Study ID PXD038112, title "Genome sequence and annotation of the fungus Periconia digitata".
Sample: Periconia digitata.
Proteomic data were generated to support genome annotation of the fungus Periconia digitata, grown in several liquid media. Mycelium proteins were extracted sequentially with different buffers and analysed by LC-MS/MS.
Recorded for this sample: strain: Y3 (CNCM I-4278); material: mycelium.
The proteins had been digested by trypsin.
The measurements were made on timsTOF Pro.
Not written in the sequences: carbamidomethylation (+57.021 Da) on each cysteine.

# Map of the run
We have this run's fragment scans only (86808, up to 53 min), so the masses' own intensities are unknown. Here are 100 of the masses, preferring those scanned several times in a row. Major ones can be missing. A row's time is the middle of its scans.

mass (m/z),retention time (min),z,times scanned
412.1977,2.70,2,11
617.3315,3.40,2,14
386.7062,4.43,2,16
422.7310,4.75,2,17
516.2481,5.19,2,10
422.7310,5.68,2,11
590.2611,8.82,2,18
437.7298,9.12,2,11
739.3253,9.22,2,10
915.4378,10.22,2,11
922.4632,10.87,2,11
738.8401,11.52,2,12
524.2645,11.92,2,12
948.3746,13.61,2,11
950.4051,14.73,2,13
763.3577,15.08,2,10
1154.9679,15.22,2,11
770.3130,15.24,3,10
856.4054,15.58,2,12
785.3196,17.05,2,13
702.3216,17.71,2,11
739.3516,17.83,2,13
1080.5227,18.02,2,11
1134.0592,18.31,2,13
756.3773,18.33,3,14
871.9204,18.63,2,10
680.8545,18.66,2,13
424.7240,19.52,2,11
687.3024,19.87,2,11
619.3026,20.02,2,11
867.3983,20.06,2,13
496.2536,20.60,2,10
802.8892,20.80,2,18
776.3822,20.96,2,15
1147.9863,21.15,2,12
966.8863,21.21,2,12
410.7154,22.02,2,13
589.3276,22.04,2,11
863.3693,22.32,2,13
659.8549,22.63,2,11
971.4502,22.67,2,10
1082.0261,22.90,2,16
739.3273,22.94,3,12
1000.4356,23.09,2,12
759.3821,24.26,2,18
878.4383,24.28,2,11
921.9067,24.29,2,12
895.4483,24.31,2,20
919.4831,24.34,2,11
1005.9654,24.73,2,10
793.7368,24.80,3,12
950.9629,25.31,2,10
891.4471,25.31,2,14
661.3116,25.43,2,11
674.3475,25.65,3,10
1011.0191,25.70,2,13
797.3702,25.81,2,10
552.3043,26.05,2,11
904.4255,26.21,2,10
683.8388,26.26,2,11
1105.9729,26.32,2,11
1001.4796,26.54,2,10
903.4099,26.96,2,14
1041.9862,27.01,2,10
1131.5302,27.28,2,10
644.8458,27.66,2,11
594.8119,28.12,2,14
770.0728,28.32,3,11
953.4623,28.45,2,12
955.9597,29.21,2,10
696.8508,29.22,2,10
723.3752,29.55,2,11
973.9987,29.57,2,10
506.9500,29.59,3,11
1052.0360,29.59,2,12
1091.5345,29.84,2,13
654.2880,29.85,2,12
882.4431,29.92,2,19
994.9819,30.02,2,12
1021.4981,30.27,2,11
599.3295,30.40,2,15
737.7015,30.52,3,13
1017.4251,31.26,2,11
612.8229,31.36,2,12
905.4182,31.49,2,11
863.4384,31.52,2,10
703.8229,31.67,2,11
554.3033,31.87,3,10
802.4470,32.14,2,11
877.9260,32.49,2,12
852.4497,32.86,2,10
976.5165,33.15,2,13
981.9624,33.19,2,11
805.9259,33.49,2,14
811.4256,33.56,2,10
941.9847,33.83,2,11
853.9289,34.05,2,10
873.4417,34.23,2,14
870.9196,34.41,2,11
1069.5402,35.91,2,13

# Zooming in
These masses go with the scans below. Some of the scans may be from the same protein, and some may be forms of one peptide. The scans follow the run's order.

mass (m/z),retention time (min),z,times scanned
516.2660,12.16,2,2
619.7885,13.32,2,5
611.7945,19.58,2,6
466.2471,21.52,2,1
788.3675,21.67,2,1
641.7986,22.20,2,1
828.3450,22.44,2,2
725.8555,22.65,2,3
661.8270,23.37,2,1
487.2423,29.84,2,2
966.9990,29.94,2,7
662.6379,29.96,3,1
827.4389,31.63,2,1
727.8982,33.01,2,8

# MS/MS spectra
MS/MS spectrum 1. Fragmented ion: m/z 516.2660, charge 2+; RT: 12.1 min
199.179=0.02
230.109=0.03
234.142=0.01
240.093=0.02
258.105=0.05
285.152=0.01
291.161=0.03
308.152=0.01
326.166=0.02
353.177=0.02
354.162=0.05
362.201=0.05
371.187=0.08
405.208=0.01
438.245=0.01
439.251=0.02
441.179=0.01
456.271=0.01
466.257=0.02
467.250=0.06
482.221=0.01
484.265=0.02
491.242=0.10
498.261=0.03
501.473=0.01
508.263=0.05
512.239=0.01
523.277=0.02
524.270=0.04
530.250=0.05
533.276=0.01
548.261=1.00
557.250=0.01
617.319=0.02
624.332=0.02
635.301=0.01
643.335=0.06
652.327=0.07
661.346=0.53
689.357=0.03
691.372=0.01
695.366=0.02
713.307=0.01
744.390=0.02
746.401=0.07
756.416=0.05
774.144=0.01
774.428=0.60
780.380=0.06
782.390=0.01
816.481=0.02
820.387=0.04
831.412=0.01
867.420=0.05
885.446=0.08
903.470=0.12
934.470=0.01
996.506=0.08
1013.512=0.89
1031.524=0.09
Explained peaks: [(234.142, "y2+"), (291.161, "y3+"), (362.201, "y4+"), (491.242, "y5+"), (548.261, "y6+"), (661.346, "y7+"), (774.428, "y8+"), (903.470, "y9+"), (258.105, "b2+"), (371.187, "b3+"), (484.265, "b4+"), (530.250, "y6-H2O+"), (643.335, "y7-H2O+"), (756.416, "y8-H2O+"), (885.446, "y9-H2O+"), (240.093, "b2-H2O+"), (353.177, "b3-H2O+"), (354.162, "b3-NH3+"), (466.257, "b4-H2O+"), (467.250, "b4-NH3+"), (523.277, "b5-H2O+"), (524.270, "b5-NH3+"), (652.327, "b6-H2O+"), (780.380, "b8-H2O+"), (867.420, "b9-H2O+"), (230.109, "a2+"), (1031.524, "prec+")]
Assignment: QELIGEAGSK - 99%

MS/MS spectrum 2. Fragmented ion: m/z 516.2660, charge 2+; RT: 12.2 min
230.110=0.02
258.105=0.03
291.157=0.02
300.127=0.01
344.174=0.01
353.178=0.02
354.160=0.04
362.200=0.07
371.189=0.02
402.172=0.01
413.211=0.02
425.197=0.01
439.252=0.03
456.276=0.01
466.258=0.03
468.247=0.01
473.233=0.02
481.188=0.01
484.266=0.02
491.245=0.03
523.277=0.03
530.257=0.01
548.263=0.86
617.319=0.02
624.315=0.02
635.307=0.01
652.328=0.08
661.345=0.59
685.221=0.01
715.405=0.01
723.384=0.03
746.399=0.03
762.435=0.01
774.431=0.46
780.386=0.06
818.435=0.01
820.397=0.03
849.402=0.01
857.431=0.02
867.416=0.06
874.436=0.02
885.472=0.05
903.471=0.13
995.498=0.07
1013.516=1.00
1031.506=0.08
The same precursor as scan 1 and at about the same time. Shared peaks include that scan's b2+, b3+, y4+, y5+, y6+, y7+, y8+ and y9+.
Explained peaks: [(362.200, "y4+"), (491.245, "y5+"), (548.263, "y6+"), (661.345, "y7+"), (774.431, "y8+"), (903.471, "y9+"), (258.105, "b2+"), (371.189, "b3+"), (473.233, "y5-H2O+"), (530.257, "y6-H2O+"), (353.178, "b3-H2O+"), (354.160, "b3-NH3+"), (466.258, "b4-H2O+"), (652.328, "b6-H2O+"), (780.386, "b8-H2O+"), (867.416, "b9-H2O+"), (230.110, "a2+")]
Assignment: QELIGEAGSK - 99%

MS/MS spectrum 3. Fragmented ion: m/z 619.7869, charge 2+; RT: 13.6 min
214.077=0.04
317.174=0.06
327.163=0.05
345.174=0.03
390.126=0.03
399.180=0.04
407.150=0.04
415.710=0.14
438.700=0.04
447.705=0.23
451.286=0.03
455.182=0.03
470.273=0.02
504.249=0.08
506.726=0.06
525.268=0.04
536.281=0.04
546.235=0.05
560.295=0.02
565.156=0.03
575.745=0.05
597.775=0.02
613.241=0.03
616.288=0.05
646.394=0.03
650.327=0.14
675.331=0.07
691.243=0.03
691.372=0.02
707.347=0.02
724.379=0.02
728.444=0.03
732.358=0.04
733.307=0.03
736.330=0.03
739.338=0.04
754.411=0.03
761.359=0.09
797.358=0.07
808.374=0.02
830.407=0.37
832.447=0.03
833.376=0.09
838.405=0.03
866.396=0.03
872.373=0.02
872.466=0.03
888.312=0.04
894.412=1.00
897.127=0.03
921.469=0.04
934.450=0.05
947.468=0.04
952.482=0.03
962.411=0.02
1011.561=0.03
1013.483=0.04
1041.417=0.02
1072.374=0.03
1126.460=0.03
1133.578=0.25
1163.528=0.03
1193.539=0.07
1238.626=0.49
Explained peaks: [(536.281, "y4+"), (650.327, "y5+"), (797.358, "y6+"), (399.180, "y6++"), (894.412, "y7+"), (447.705, "y7++"), (504.249, "y8++"), (345.174, "b4+"), (830.407, "y7-CH4SO+"), (415.710, "y7-CH4SO++"), (438.700, "y7-H2O++"), (214.077, "b3-H2O+"), (327.163, "b4-H2O+"), (525.268, "b6-CH4SO+")]
Assignment: SSGIPM[Oxidation]NPTYR - 98%

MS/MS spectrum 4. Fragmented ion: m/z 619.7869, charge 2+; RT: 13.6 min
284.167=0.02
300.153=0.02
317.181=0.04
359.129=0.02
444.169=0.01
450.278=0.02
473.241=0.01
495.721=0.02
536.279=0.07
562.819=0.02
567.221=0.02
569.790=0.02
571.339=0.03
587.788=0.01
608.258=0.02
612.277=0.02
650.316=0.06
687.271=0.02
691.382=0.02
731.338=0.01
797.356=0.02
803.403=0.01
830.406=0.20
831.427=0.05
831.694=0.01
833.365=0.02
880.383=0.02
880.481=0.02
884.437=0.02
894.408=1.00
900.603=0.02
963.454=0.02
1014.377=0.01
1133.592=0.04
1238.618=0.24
Same precursor as scan 3 and at about the same time. The peaks in common include scan 3's y4+, y5+, y6+ and y7+.
Explained peaks: [(536.279, "y4+"), (650.316, "y5+"), (797.356, "y6+"), (894.408, "y7+")]
Assignment: SSGIPM[Oxidation]NPTYR - 90%

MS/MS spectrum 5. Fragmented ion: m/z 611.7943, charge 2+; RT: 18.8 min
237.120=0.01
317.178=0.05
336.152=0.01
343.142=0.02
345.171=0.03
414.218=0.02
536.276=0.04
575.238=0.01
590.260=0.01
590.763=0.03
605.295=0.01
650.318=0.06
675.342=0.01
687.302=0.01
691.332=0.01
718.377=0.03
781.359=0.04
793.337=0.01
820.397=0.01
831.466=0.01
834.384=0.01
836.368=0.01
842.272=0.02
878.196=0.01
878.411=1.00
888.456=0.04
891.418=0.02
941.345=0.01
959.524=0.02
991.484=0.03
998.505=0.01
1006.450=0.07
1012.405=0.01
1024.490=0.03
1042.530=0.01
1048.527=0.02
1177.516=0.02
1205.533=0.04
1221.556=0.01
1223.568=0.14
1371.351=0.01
Relative to scan 3, this peptide measures about 15.99 Da lighter. Recurring here: that scan's b4+, y4+ and y5+. Moved by the same mass: that scan's y6+ to 781.359, y7+ to 878.411.
Explained peaks: [(536.276, "y4+"), (650.318, "y5+"), (781.359, "y6+"), (878.411, "y7+"), (991.484, "y8+"), (1048.527, "y9+"), (345.171, "b4+"), (687.302, "b7+"), (317.178, "a4+"), (343.142, "int PMN")]
Assignment: SSGIPMNPTYR - 99%

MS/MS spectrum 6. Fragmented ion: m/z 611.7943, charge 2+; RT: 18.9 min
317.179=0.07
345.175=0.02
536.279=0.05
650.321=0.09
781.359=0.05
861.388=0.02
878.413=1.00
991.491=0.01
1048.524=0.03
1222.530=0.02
Same precursor as scan 5 and at about the same time. Recurring here: that scan's b4+, y4+, y5+, y6+, y7+, y8+ and y9+.
Explained peaks: [(536.279, "y4+"), (650.321, "y5+"), (781.359, "y6+"), (878.413, "y7+"), (991.491, "y8+"), (1048.524, "y9+"), (345.175, "b4+"), (861.388, "y7-NH3+"), (317.179, "a4+")]
Assignment: SSGIPMNPTYR - 99%

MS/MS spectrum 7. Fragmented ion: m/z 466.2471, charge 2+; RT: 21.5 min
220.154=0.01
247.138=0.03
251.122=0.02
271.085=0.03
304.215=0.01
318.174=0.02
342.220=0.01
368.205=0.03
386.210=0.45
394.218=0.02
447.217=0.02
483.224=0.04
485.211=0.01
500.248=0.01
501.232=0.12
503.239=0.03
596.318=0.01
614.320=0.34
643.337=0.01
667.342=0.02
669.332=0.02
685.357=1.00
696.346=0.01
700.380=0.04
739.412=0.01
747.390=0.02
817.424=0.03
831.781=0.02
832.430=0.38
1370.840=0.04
Explained peaks: [(386.210, "y3+"), (501.232, "y4+"), (251.122, "y4++"), (614.320, "y5+"), (685.357, "y6+"), (832.430, "y7+"), (247.138, "b2+"), (318.174, "b3+"), (643.337, "b6+"), (483.224, "y4-H2O+"), (596.318, "y5-H2O+"), (667.342, "y6-H2O+"), (447.217, "int FALD")]
Assignment: VFALDPNR - 99%

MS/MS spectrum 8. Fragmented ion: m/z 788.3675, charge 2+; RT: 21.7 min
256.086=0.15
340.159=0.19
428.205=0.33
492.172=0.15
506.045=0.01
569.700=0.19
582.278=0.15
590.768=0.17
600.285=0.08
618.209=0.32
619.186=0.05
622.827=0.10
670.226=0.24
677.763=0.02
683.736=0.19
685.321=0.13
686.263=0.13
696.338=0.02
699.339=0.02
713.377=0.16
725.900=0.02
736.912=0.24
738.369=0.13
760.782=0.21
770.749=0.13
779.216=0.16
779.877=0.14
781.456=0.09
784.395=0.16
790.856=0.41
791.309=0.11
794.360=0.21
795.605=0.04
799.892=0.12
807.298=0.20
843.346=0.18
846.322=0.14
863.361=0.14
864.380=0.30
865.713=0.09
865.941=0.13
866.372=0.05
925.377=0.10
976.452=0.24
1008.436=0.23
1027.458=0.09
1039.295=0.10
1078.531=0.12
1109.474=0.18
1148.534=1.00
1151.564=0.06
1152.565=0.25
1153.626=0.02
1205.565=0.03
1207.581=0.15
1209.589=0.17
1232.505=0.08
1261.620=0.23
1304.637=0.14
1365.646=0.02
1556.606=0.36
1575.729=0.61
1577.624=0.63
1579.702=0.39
Explained peaks: [(863.361, "y8+"), (976.452, "y9+"), (1148.534, "y11+"), (1261.620, "y12+"), (713.377, "b7+"), (582.278, "b6-H2O+"), (1575.729, "prec+")]
Assignment: NAEITALDNGEDSVK - 80%

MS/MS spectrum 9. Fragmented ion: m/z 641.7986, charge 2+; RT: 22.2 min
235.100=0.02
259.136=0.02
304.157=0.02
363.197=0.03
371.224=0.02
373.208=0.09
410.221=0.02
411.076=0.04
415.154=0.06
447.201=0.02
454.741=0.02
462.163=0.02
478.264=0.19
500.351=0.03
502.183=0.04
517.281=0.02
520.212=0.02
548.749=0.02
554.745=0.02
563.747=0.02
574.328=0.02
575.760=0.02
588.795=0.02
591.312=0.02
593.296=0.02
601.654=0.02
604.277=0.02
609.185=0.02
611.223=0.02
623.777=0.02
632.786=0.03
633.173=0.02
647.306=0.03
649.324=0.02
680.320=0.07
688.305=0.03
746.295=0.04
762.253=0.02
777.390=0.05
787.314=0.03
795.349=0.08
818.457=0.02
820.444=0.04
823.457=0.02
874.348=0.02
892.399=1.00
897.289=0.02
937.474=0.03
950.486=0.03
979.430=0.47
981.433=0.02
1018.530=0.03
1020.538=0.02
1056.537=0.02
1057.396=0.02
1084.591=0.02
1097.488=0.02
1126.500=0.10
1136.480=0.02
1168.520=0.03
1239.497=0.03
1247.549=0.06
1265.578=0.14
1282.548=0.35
Explained peaks: [(478.264, "y4+"), (593.296, "y5+"), (680.320, "y6+"), (795.349, "y7+"), (892.399, "y8+"), (979.430, "y9+"), (1126.500, "y10+"), (563.747, "y10++"), (1136.480, "b11+"), (554.745, "y10-H2O++"), (604.277, "y11-H2O++"), (787.314, "b8-H2O+"), (632.786, "prec-H2O++")]
Assignment: GVFSPDSDPYAK - 99%

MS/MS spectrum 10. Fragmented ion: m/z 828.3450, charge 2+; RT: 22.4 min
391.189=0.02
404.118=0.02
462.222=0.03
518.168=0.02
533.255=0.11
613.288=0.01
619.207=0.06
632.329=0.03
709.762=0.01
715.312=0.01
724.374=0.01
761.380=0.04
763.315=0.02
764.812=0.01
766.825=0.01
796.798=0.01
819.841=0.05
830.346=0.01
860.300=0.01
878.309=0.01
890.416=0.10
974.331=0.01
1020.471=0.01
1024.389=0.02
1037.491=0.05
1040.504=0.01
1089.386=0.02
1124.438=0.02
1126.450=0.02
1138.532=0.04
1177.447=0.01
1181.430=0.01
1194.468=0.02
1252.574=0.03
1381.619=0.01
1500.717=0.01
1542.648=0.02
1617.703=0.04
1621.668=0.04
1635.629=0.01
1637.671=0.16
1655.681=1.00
Explained peaks: [(391.189, "y3+"), (462.222, "y4+"), (533.255, "y5+"), (632.329, "y6+"), (761.380, "y7+"), (890.416, "y8+"), (1037.491, "y9+"), (1138.532, "y10+"), (1252.574, "y11+"), (1381.619, "y12+"), (404.118, "b3+"), (518.168, "b4+"), (619.207, "b5+"), (1194.468, "b10+"), (1020.471, "y9-NH3+"), (878.309, "b7-NH3+"), (1177.447, "b10-NH3+"), (819.841, "prec-NH3++"), (1655.681, "prec+")]
Assignment: NCENTFEEVAASER - 99%

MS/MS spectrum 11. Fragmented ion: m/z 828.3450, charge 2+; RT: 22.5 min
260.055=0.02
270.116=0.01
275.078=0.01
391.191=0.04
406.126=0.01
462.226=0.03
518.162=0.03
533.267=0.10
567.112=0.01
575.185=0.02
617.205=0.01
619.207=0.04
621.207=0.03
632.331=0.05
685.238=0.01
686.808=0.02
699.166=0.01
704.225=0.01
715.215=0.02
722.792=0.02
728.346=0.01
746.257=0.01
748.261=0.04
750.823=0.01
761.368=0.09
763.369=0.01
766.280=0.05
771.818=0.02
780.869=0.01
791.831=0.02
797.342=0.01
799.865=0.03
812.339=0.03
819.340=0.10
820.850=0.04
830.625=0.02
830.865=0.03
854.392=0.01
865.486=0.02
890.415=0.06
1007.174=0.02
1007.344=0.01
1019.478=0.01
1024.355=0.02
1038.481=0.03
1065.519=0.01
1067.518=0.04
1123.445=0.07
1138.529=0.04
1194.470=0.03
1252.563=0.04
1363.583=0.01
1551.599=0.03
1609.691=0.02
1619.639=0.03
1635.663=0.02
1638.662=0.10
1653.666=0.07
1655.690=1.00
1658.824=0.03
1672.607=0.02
Same precursor as scan 10 and at about the same time. The peaks in common include scan 10's y3+, y4+, y5+, y6+, y7+, y8+, y10+ and y11+.
Explained peaks: [(391.191, "y3+"), (462.226, "y4+"), (533.267, "y5+"), (632.331, "y6+"), (761.368, "y7+"), (890.415, "y8+"), (1138.529, "y10+"), (1252.563, "y11+"), (275.078, "b2+"), (518.162, "b4+"), (619.207, "b5+"), (766.280, "b6+"), (1024.355, "b8+"), (1123.445, "b9+"), (1194.470, "b10+"), (1019.478, "y9-H2O+"), (1363.583, "y12-H2O+"), (748.261, "b6-H2O+"), (1007.344, "b8-NH3+"), (819.340, "prec-H2O++"), (1655.690, "prec+")]
Assignment: NCENTFEEVAASER - 99%

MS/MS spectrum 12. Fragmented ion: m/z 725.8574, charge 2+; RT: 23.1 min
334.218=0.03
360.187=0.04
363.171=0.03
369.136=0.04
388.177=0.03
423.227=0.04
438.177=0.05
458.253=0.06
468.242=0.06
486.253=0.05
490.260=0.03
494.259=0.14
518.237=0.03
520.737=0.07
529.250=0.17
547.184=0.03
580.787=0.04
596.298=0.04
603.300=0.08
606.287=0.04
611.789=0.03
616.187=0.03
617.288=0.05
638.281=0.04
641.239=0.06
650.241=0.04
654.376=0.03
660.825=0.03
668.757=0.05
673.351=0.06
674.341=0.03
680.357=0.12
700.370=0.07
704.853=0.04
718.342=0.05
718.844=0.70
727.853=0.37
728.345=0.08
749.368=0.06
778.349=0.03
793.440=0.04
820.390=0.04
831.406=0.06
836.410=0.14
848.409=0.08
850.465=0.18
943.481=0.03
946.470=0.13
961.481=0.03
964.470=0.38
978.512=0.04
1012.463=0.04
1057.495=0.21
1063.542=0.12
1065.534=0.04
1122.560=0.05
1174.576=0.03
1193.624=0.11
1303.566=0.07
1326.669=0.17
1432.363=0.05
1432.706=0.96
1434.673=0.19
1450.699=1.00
Explained peaks: [(423.227, "y3+"), (494.259, "y4+"), (680.357, "y6+"), (793.440, "y7+"), (850.465, "y8+"), (978.512, "y9+"), (1065.534, "y10+"), (1122.560, "y11+"), (1193.624, "y12+"), (961.481, "y9-NH3+"), (369.136, "b4-NH3+"), (641.239, "b7-NH3+")]
Assignment: QEAGSQGLSVAFEK - 90%

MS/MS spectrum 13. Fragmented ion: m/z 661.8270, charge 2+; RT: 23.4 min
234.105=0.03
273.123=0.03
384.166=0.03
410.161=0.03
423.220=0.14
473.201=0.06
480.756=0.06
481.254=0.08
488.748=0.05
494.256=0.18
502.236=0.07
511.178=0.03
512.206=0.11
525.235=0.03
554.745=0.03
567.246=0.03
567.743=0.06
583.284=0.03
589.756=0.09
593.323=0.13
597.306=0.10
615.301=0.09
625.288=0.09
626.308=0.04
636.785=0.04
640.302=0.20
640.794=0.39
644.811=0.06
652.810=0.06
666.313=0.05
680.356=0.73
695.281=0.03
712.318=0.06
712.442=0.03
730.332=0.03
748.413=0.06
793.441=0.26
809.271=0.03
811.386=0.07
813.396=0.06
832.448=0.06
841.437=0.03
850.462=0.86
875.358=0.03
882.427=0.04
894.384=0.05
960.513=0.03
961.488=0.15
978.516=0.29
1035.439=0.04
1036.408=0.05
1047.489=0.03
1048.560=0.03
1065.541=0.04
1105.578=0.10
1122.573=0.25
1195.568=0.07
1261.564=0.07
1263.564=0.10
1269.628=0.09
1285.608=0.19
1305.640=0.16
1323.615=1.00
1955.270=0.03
Compared with scan 12, this peptide measures about 128.06 Da lighter. The peaks in common include scan 12's y3+, y4+, y6+, y7+, y8+, y9+, y10+ and y11+.
Explained peaks: [(423.220, "y3+"), (494.256, "y4+"), (593.323, "y5+"), (680.356, "y6+"), (793.441, "y7+"), (850.462, "y8+"), (978.516, "y9+"), (1065.541, "y10+"), (1122.573, "y11+"), (597.306, "y12++"), (473.201, "b5+"), (730.332, "b8+"), (1047.489, "b11+"), (832.448, "y8-H2O+"), (960.513, "y9-H2O+"), (961.488, "y9-NH3+"), (480.756, "y9-H2O++"), (481.254, "y9-NH3++"), (512.206, "b6-H2O+"), (625.288, "b7-H2O+"), (712.318, "b8-H2O+"), (811.386, "b9-H2O+"), (882.427, "b10-H2O+")]
Assignment: EAGSQGLSVAFEK - 99%

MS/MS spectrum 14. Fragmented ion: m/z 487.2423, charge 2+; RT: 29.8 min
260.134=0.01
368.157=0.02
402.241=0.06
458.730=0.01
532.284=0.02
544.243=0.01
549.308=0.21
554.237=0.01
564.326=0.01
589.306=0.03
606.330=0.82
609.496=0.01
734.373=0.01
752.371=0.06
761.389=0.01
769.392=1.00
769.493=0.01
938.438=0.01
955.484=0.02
Explained peaks: [(402.241, "y3+"), (549.308, "y4+"), (606.330, "y5+"), (769.392, "y6+"), (458.730, "y7++"), (368.157, "b3+"), (532.284, "y4-NH3+"), (589.306, "y5-NH3+"), (752.371, "y6-NH3+"), (554.237, "b5-H2O+")]
Assignment: GFYGFLNR - 99%

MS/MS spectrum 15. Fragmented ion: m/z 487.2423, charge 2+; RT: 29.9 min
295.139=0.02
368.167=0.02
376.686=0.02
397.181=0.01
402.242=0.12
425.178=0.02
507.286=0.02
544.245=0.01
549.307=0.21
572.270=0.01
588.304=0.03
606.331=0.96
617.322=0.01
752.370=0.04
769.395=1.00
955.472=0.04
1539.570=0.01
Same precursor as scan 14 and at about the same time. Recurring here: scan 14's y3+, y4+, y5+ and y6+.
Explained peaks: [(402.242, "y3+"), (549.307, "y4+"), (606.331, "y5+"), (769.395, "y6+"), (425.178, "b4+"), (752.370, "y6-NH3+"), (376.686, "y6-NH3++"), (397.181, "a4+")]
Assignment: GFYGFLNR - 99%

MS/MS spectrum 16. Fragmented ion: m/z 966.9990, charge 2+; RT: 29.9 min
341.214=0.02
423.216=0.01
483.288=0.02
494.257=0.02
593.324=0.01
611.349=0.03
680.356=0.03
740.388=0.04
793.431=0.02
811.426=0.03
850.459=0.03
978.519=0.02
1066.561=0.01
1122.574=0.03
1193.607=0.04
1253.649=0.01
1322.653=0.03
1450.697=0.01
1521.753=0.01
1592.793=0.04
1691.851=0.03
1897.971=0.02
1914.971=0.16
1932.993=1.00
Compared with scan 12, the neutral mass is about 482.28 Da heavier. Shared peaks include scan 12's y3+, y4+, y6+, y7+, y8+, y9+, y11+ and y12+.
Explained peaks: [(423.216, "y3+"), (494.257, "y4+"), (593.324, "y5+"), (680.356, "y6+"), (793.431, "y7+"), (850.459, "y8+"), (978.519, "y9+"), (1122.574, "y11+"), (1193.607, "y12+"), (1322.653, "y13+"), (1450.697, "y14+"), (1521.753, "y15+"), (1592.793, "y16+"), (1691.851, "y17+"), (341.214, "b3+"), (483.288, "b5+"), (611.349, "b6+"), (740.388, "b7+"), (811.426, "b8+"), (1253.649, "b13+"), (1932.993, "prec+")]
Assignment: QLVAAQEAGSQGLSVAFEK - 99%

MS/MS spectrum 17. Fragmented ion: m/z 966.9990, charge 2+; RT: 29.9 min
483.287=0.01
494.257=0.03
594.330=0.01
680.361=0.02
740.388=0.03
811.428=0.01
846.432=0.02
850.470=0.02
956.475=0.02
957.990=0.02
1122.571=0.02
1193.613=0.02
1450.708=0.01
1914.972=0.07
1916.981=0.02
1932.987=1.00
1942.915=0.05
The same precursor as scan 16 and at about the same time. The peaks in common include scan 16's b7+, b8+, y4+, y6+, y8+, y11+, y12+ and y14+.
Explained peaks: [(494.257, "y4+"), (680.361, "y6+"), (850.470, "y8+"), (1122.571, "y11+"), (1193.613, "y12+"), (1450.708, "y14+"), (846.432, "y17++"), (483.287, "b5+"), (740.388, "b7+"), (811.428, "b8+"), (594.330, "b6-NH3+"), (957.990, "prec-H2O++"), (1932.987, "prec+")]
Assignment: QLVAAQEAGSQGLSVAFEK - 90%

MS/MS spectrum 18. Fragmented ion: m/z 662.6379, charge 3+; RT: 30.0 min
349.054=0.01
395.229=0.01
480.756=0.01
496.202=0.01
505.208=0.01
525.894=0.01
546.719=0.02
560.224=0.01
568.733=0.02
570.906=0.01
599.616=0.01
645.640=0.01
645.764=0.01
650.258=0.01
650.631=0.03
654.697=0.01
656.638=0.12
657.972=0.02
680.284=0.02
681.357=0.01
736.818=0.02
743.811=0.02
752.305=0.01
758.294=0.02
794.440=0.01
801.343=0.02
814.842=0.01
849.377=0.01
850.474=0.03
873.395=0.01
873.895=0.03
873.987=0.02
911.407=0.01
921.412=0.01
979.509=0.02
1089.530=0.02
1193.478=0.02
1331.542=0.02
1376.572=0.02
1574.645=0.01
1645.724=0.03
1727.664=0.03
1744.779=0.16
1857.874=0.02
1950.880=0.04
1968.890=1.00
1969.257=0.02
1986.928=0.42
Explained peaks: [(850.474, "y8+"), (752.305, "y14++"), (1574.645, "y15+"), (1645.724, "y16+"), (1744.779, "y17+"), (1857.874, "y18+"), (1193.478, "b12+"), (480.756, "y9-H2O++"), (743.811, "y14-NH3++"), (814.842, "y16-NH3++"), (395.229, "b4-NH3+"), (1376.572, "b14-NH3+"), (656.638, "prec-H2O+++")]
Assignment: QLVAAQEAGSQGLSVAFEK, carrying an iron(III) ion in place of three protons (+52.911 Da) at an undetermined site - 40%

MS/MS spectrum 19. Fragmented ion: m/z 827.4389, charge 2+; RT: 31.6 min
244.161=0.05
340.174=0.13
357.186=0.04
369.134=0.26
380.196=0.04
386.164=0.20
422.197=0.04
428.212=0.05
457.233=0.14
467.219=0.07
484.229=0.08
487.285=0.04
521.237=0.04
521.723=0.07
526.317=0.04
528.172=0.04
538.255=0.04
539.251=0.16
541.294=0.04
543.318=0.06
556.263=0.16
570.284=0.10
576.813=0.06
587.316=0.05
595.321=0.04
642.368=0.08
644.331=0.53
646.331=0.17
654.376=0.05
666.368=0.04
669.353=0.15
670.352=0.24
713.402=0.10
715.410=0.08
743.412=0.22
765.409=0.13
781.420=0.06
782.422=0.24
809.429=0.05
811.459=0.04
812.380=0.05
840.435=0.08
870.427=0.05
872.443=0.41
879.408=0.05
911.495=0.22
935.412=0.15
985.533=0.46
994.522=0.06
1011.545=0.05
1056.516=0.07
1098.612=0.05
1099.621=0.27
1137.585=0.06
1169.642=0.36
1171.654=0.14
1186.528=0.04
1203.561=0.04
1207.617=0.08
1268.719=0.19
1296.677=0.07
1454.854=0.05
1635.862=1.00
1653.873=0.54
Explained peaks: [(244.161, "y2+"), (587.316, "y6+"), (644.331, "y7+"), (743.412, "y8+"), (872.443, "y9+"), (985.533, "y10+"), (1098.612, "y11+"), (1169.642, "y12+"), (1268.719, "y13+"), (386.164, "b4+"), (556.263, "b6+"), (669.353, "b7+"), (911.495, "b9+"), (1296.677, "b14+"), (570.284, "y6-NH3+"), (428.212, "y9-NH3++"), (541.294, "y11-NH3++"), (576.813, "y12-NH3++"), (369.134, "b4-NH3+"), (467.219, "b5-H2O+"), (538.255, "b6-H2O+"), (539.251, "b6-NH3+"), (765.409, "b8-NH3+"), (1137.585, "b12-NH3+"), (1207.617, "b13-H2O+"), (1653.873, "prec+")]
Assignment: QADAVALLEVGSAANPK - 99%

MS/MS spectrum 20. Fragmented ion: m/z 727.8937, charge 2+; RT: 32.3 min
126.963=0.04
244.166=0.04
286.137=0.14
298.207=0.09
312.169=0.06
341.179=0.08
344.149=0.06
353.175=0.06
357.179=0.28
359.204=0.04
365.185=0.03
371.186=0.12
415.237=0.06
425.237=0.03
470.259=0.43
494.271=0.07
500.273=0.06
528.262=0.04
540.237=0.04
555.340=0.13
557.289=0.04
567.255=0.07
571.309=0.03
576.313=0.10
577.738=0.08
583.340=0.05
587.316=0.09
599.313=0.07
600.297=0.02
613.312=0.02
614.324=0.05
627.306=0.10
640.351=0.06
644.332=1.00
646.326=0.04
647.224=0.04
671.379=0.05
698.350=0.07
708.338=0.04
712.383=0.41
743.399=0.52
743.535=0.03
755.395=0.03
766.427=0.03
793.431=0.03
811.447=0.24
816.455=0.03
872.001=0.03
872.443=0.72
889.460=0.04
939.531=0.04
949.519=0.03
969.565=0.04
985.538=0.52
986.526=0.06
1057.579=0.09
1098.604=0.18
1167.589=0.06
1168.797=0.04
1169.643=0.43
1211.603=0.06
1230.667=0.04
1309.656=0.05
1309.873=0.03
Against scan 19, the neutral mass is about 199.09 Da lighter. The peaks in common include scan 19's y2+, y6+, y7+, y8+, y9+, y10+, y11+ and y12+. Moved by the same mass: that scan's b6+ to 357.179 (b4+ here), b7+ to 470.259 (b5+ here).
Explained peaks: [(244.166, "y2+"), (500.273, "y5+"), (587.316, "y6+"), (644.332, "y7+"), (743.399, "y8+"), (872.443, "y9+"), (985.538, "y10+"), (1098.604, "y11+"), (1169.643, "y12+"), (286.137, "b3+"), (357.179, "b4+"), (470.259, "b5+"), (583.340, "b6+"), (712.383, "b7+"), (811.447, "b8+"), (1211.603, "b13+"), (341.179, "y3-NH3+"), (627.306, "y7-NH3+"), (576.313, "y12-H2O++"), (793.431, "b8-H2O+")]
Assignment: DAVALLEVGSAANPK - 99%

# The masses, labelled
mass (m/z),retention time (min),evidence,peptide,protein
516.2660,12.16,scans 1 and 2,QELIGEAGSK,21 kDa subunit of NADH dehydrogenase (A0A9W4UKI9)
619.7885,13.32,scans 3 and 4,SSGIPM[Oxidation]NPTYR,21 kDa subunit of NADH dehydrogenase (A0A9W4UKI9)
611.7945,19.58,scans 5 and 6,SSGIPMNPTYR,21 kDa subunit of NADH dehydrogenase (A0A9W4UKI9)
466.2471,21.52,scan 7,VFALDPNR,21 kDa subunit of NADH dehydrogenase (A0A9W4UKI9)
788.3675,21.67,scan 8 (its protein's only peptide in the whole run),NAEITALDNGEDSVK (uncertain),"FAD-binding domain-containing protein (A0A9W4U515), if the peptide is right (rests on one peptide)"
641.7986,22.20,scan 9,GVFSPDSDPYAK,"NADPH:adrenodoxin oxidoreductase, mitochondrial (A0A9W4XJY7)"
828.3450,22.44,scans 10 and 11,NCENTFEEVAASER,"NADPH:adrenodoxin oxidoreductase, mitochondrial (A0A9W4XJY7)"
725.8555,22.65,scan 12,QEAGSQGLSVAFEK,21 kDa subunit of NADH dehydrogenase (A0A9W4UKI9)
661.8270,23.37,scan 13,EAGSQGLSVAFEK,21 kDa subunit of NADH dehydrogenase (A0A9W4UKI9)
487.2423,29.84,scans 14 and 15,GFYGFLNR,21 kDa subunit of NADH dehydrogenase (A0A9W4UKI9)
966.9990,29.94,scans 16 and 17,QLVAAQEAGSQGLSVAFEK,21 kDa subunit of NADH dehydrogenase (A0A9W4UKI9)
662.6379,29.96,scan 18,"QLVAAQEAGSQGLSVAFEK plus an iron(III) ion in place of three protons (+52.911 Da), site not determined (only a guess)","21 kDa subunit of NADH dehydrogenase (A0A9W4UKI9), if the peptide is right"
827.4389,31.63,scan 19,QADAVALLEVGSAANPK,21 kDa subunit of NADH dehydrogenase (A0A9W4UKI9)
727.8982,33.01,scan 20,DAVALLEVGSAANPK,21 kDa subunit of NADH dehydrogenase (A0A9W4UKI9)

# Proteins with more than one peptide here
- Scans 1, 2, 3, 4, 5, 6, 7, 12, 13, 14, 15, 16, 17, 19 and 20: 9 peptides of 21 kDa subunit of NADH dehydrogenase (PDIGIT_LOCUS11461, A0A9W4UKI9). These scans cover residues 18-44 and 89-134 of its 176 residues. Scan 18 may belong here too.
- Scans 9, 10 and 11: 2 peptides of NADPH:adrenodoxin oxidoreductase, mitochondrial (PDIGIT_LOCUS4303, A0A9W4XJY7). These scans cover residues 118-131 and 349-360 of its 543 residues.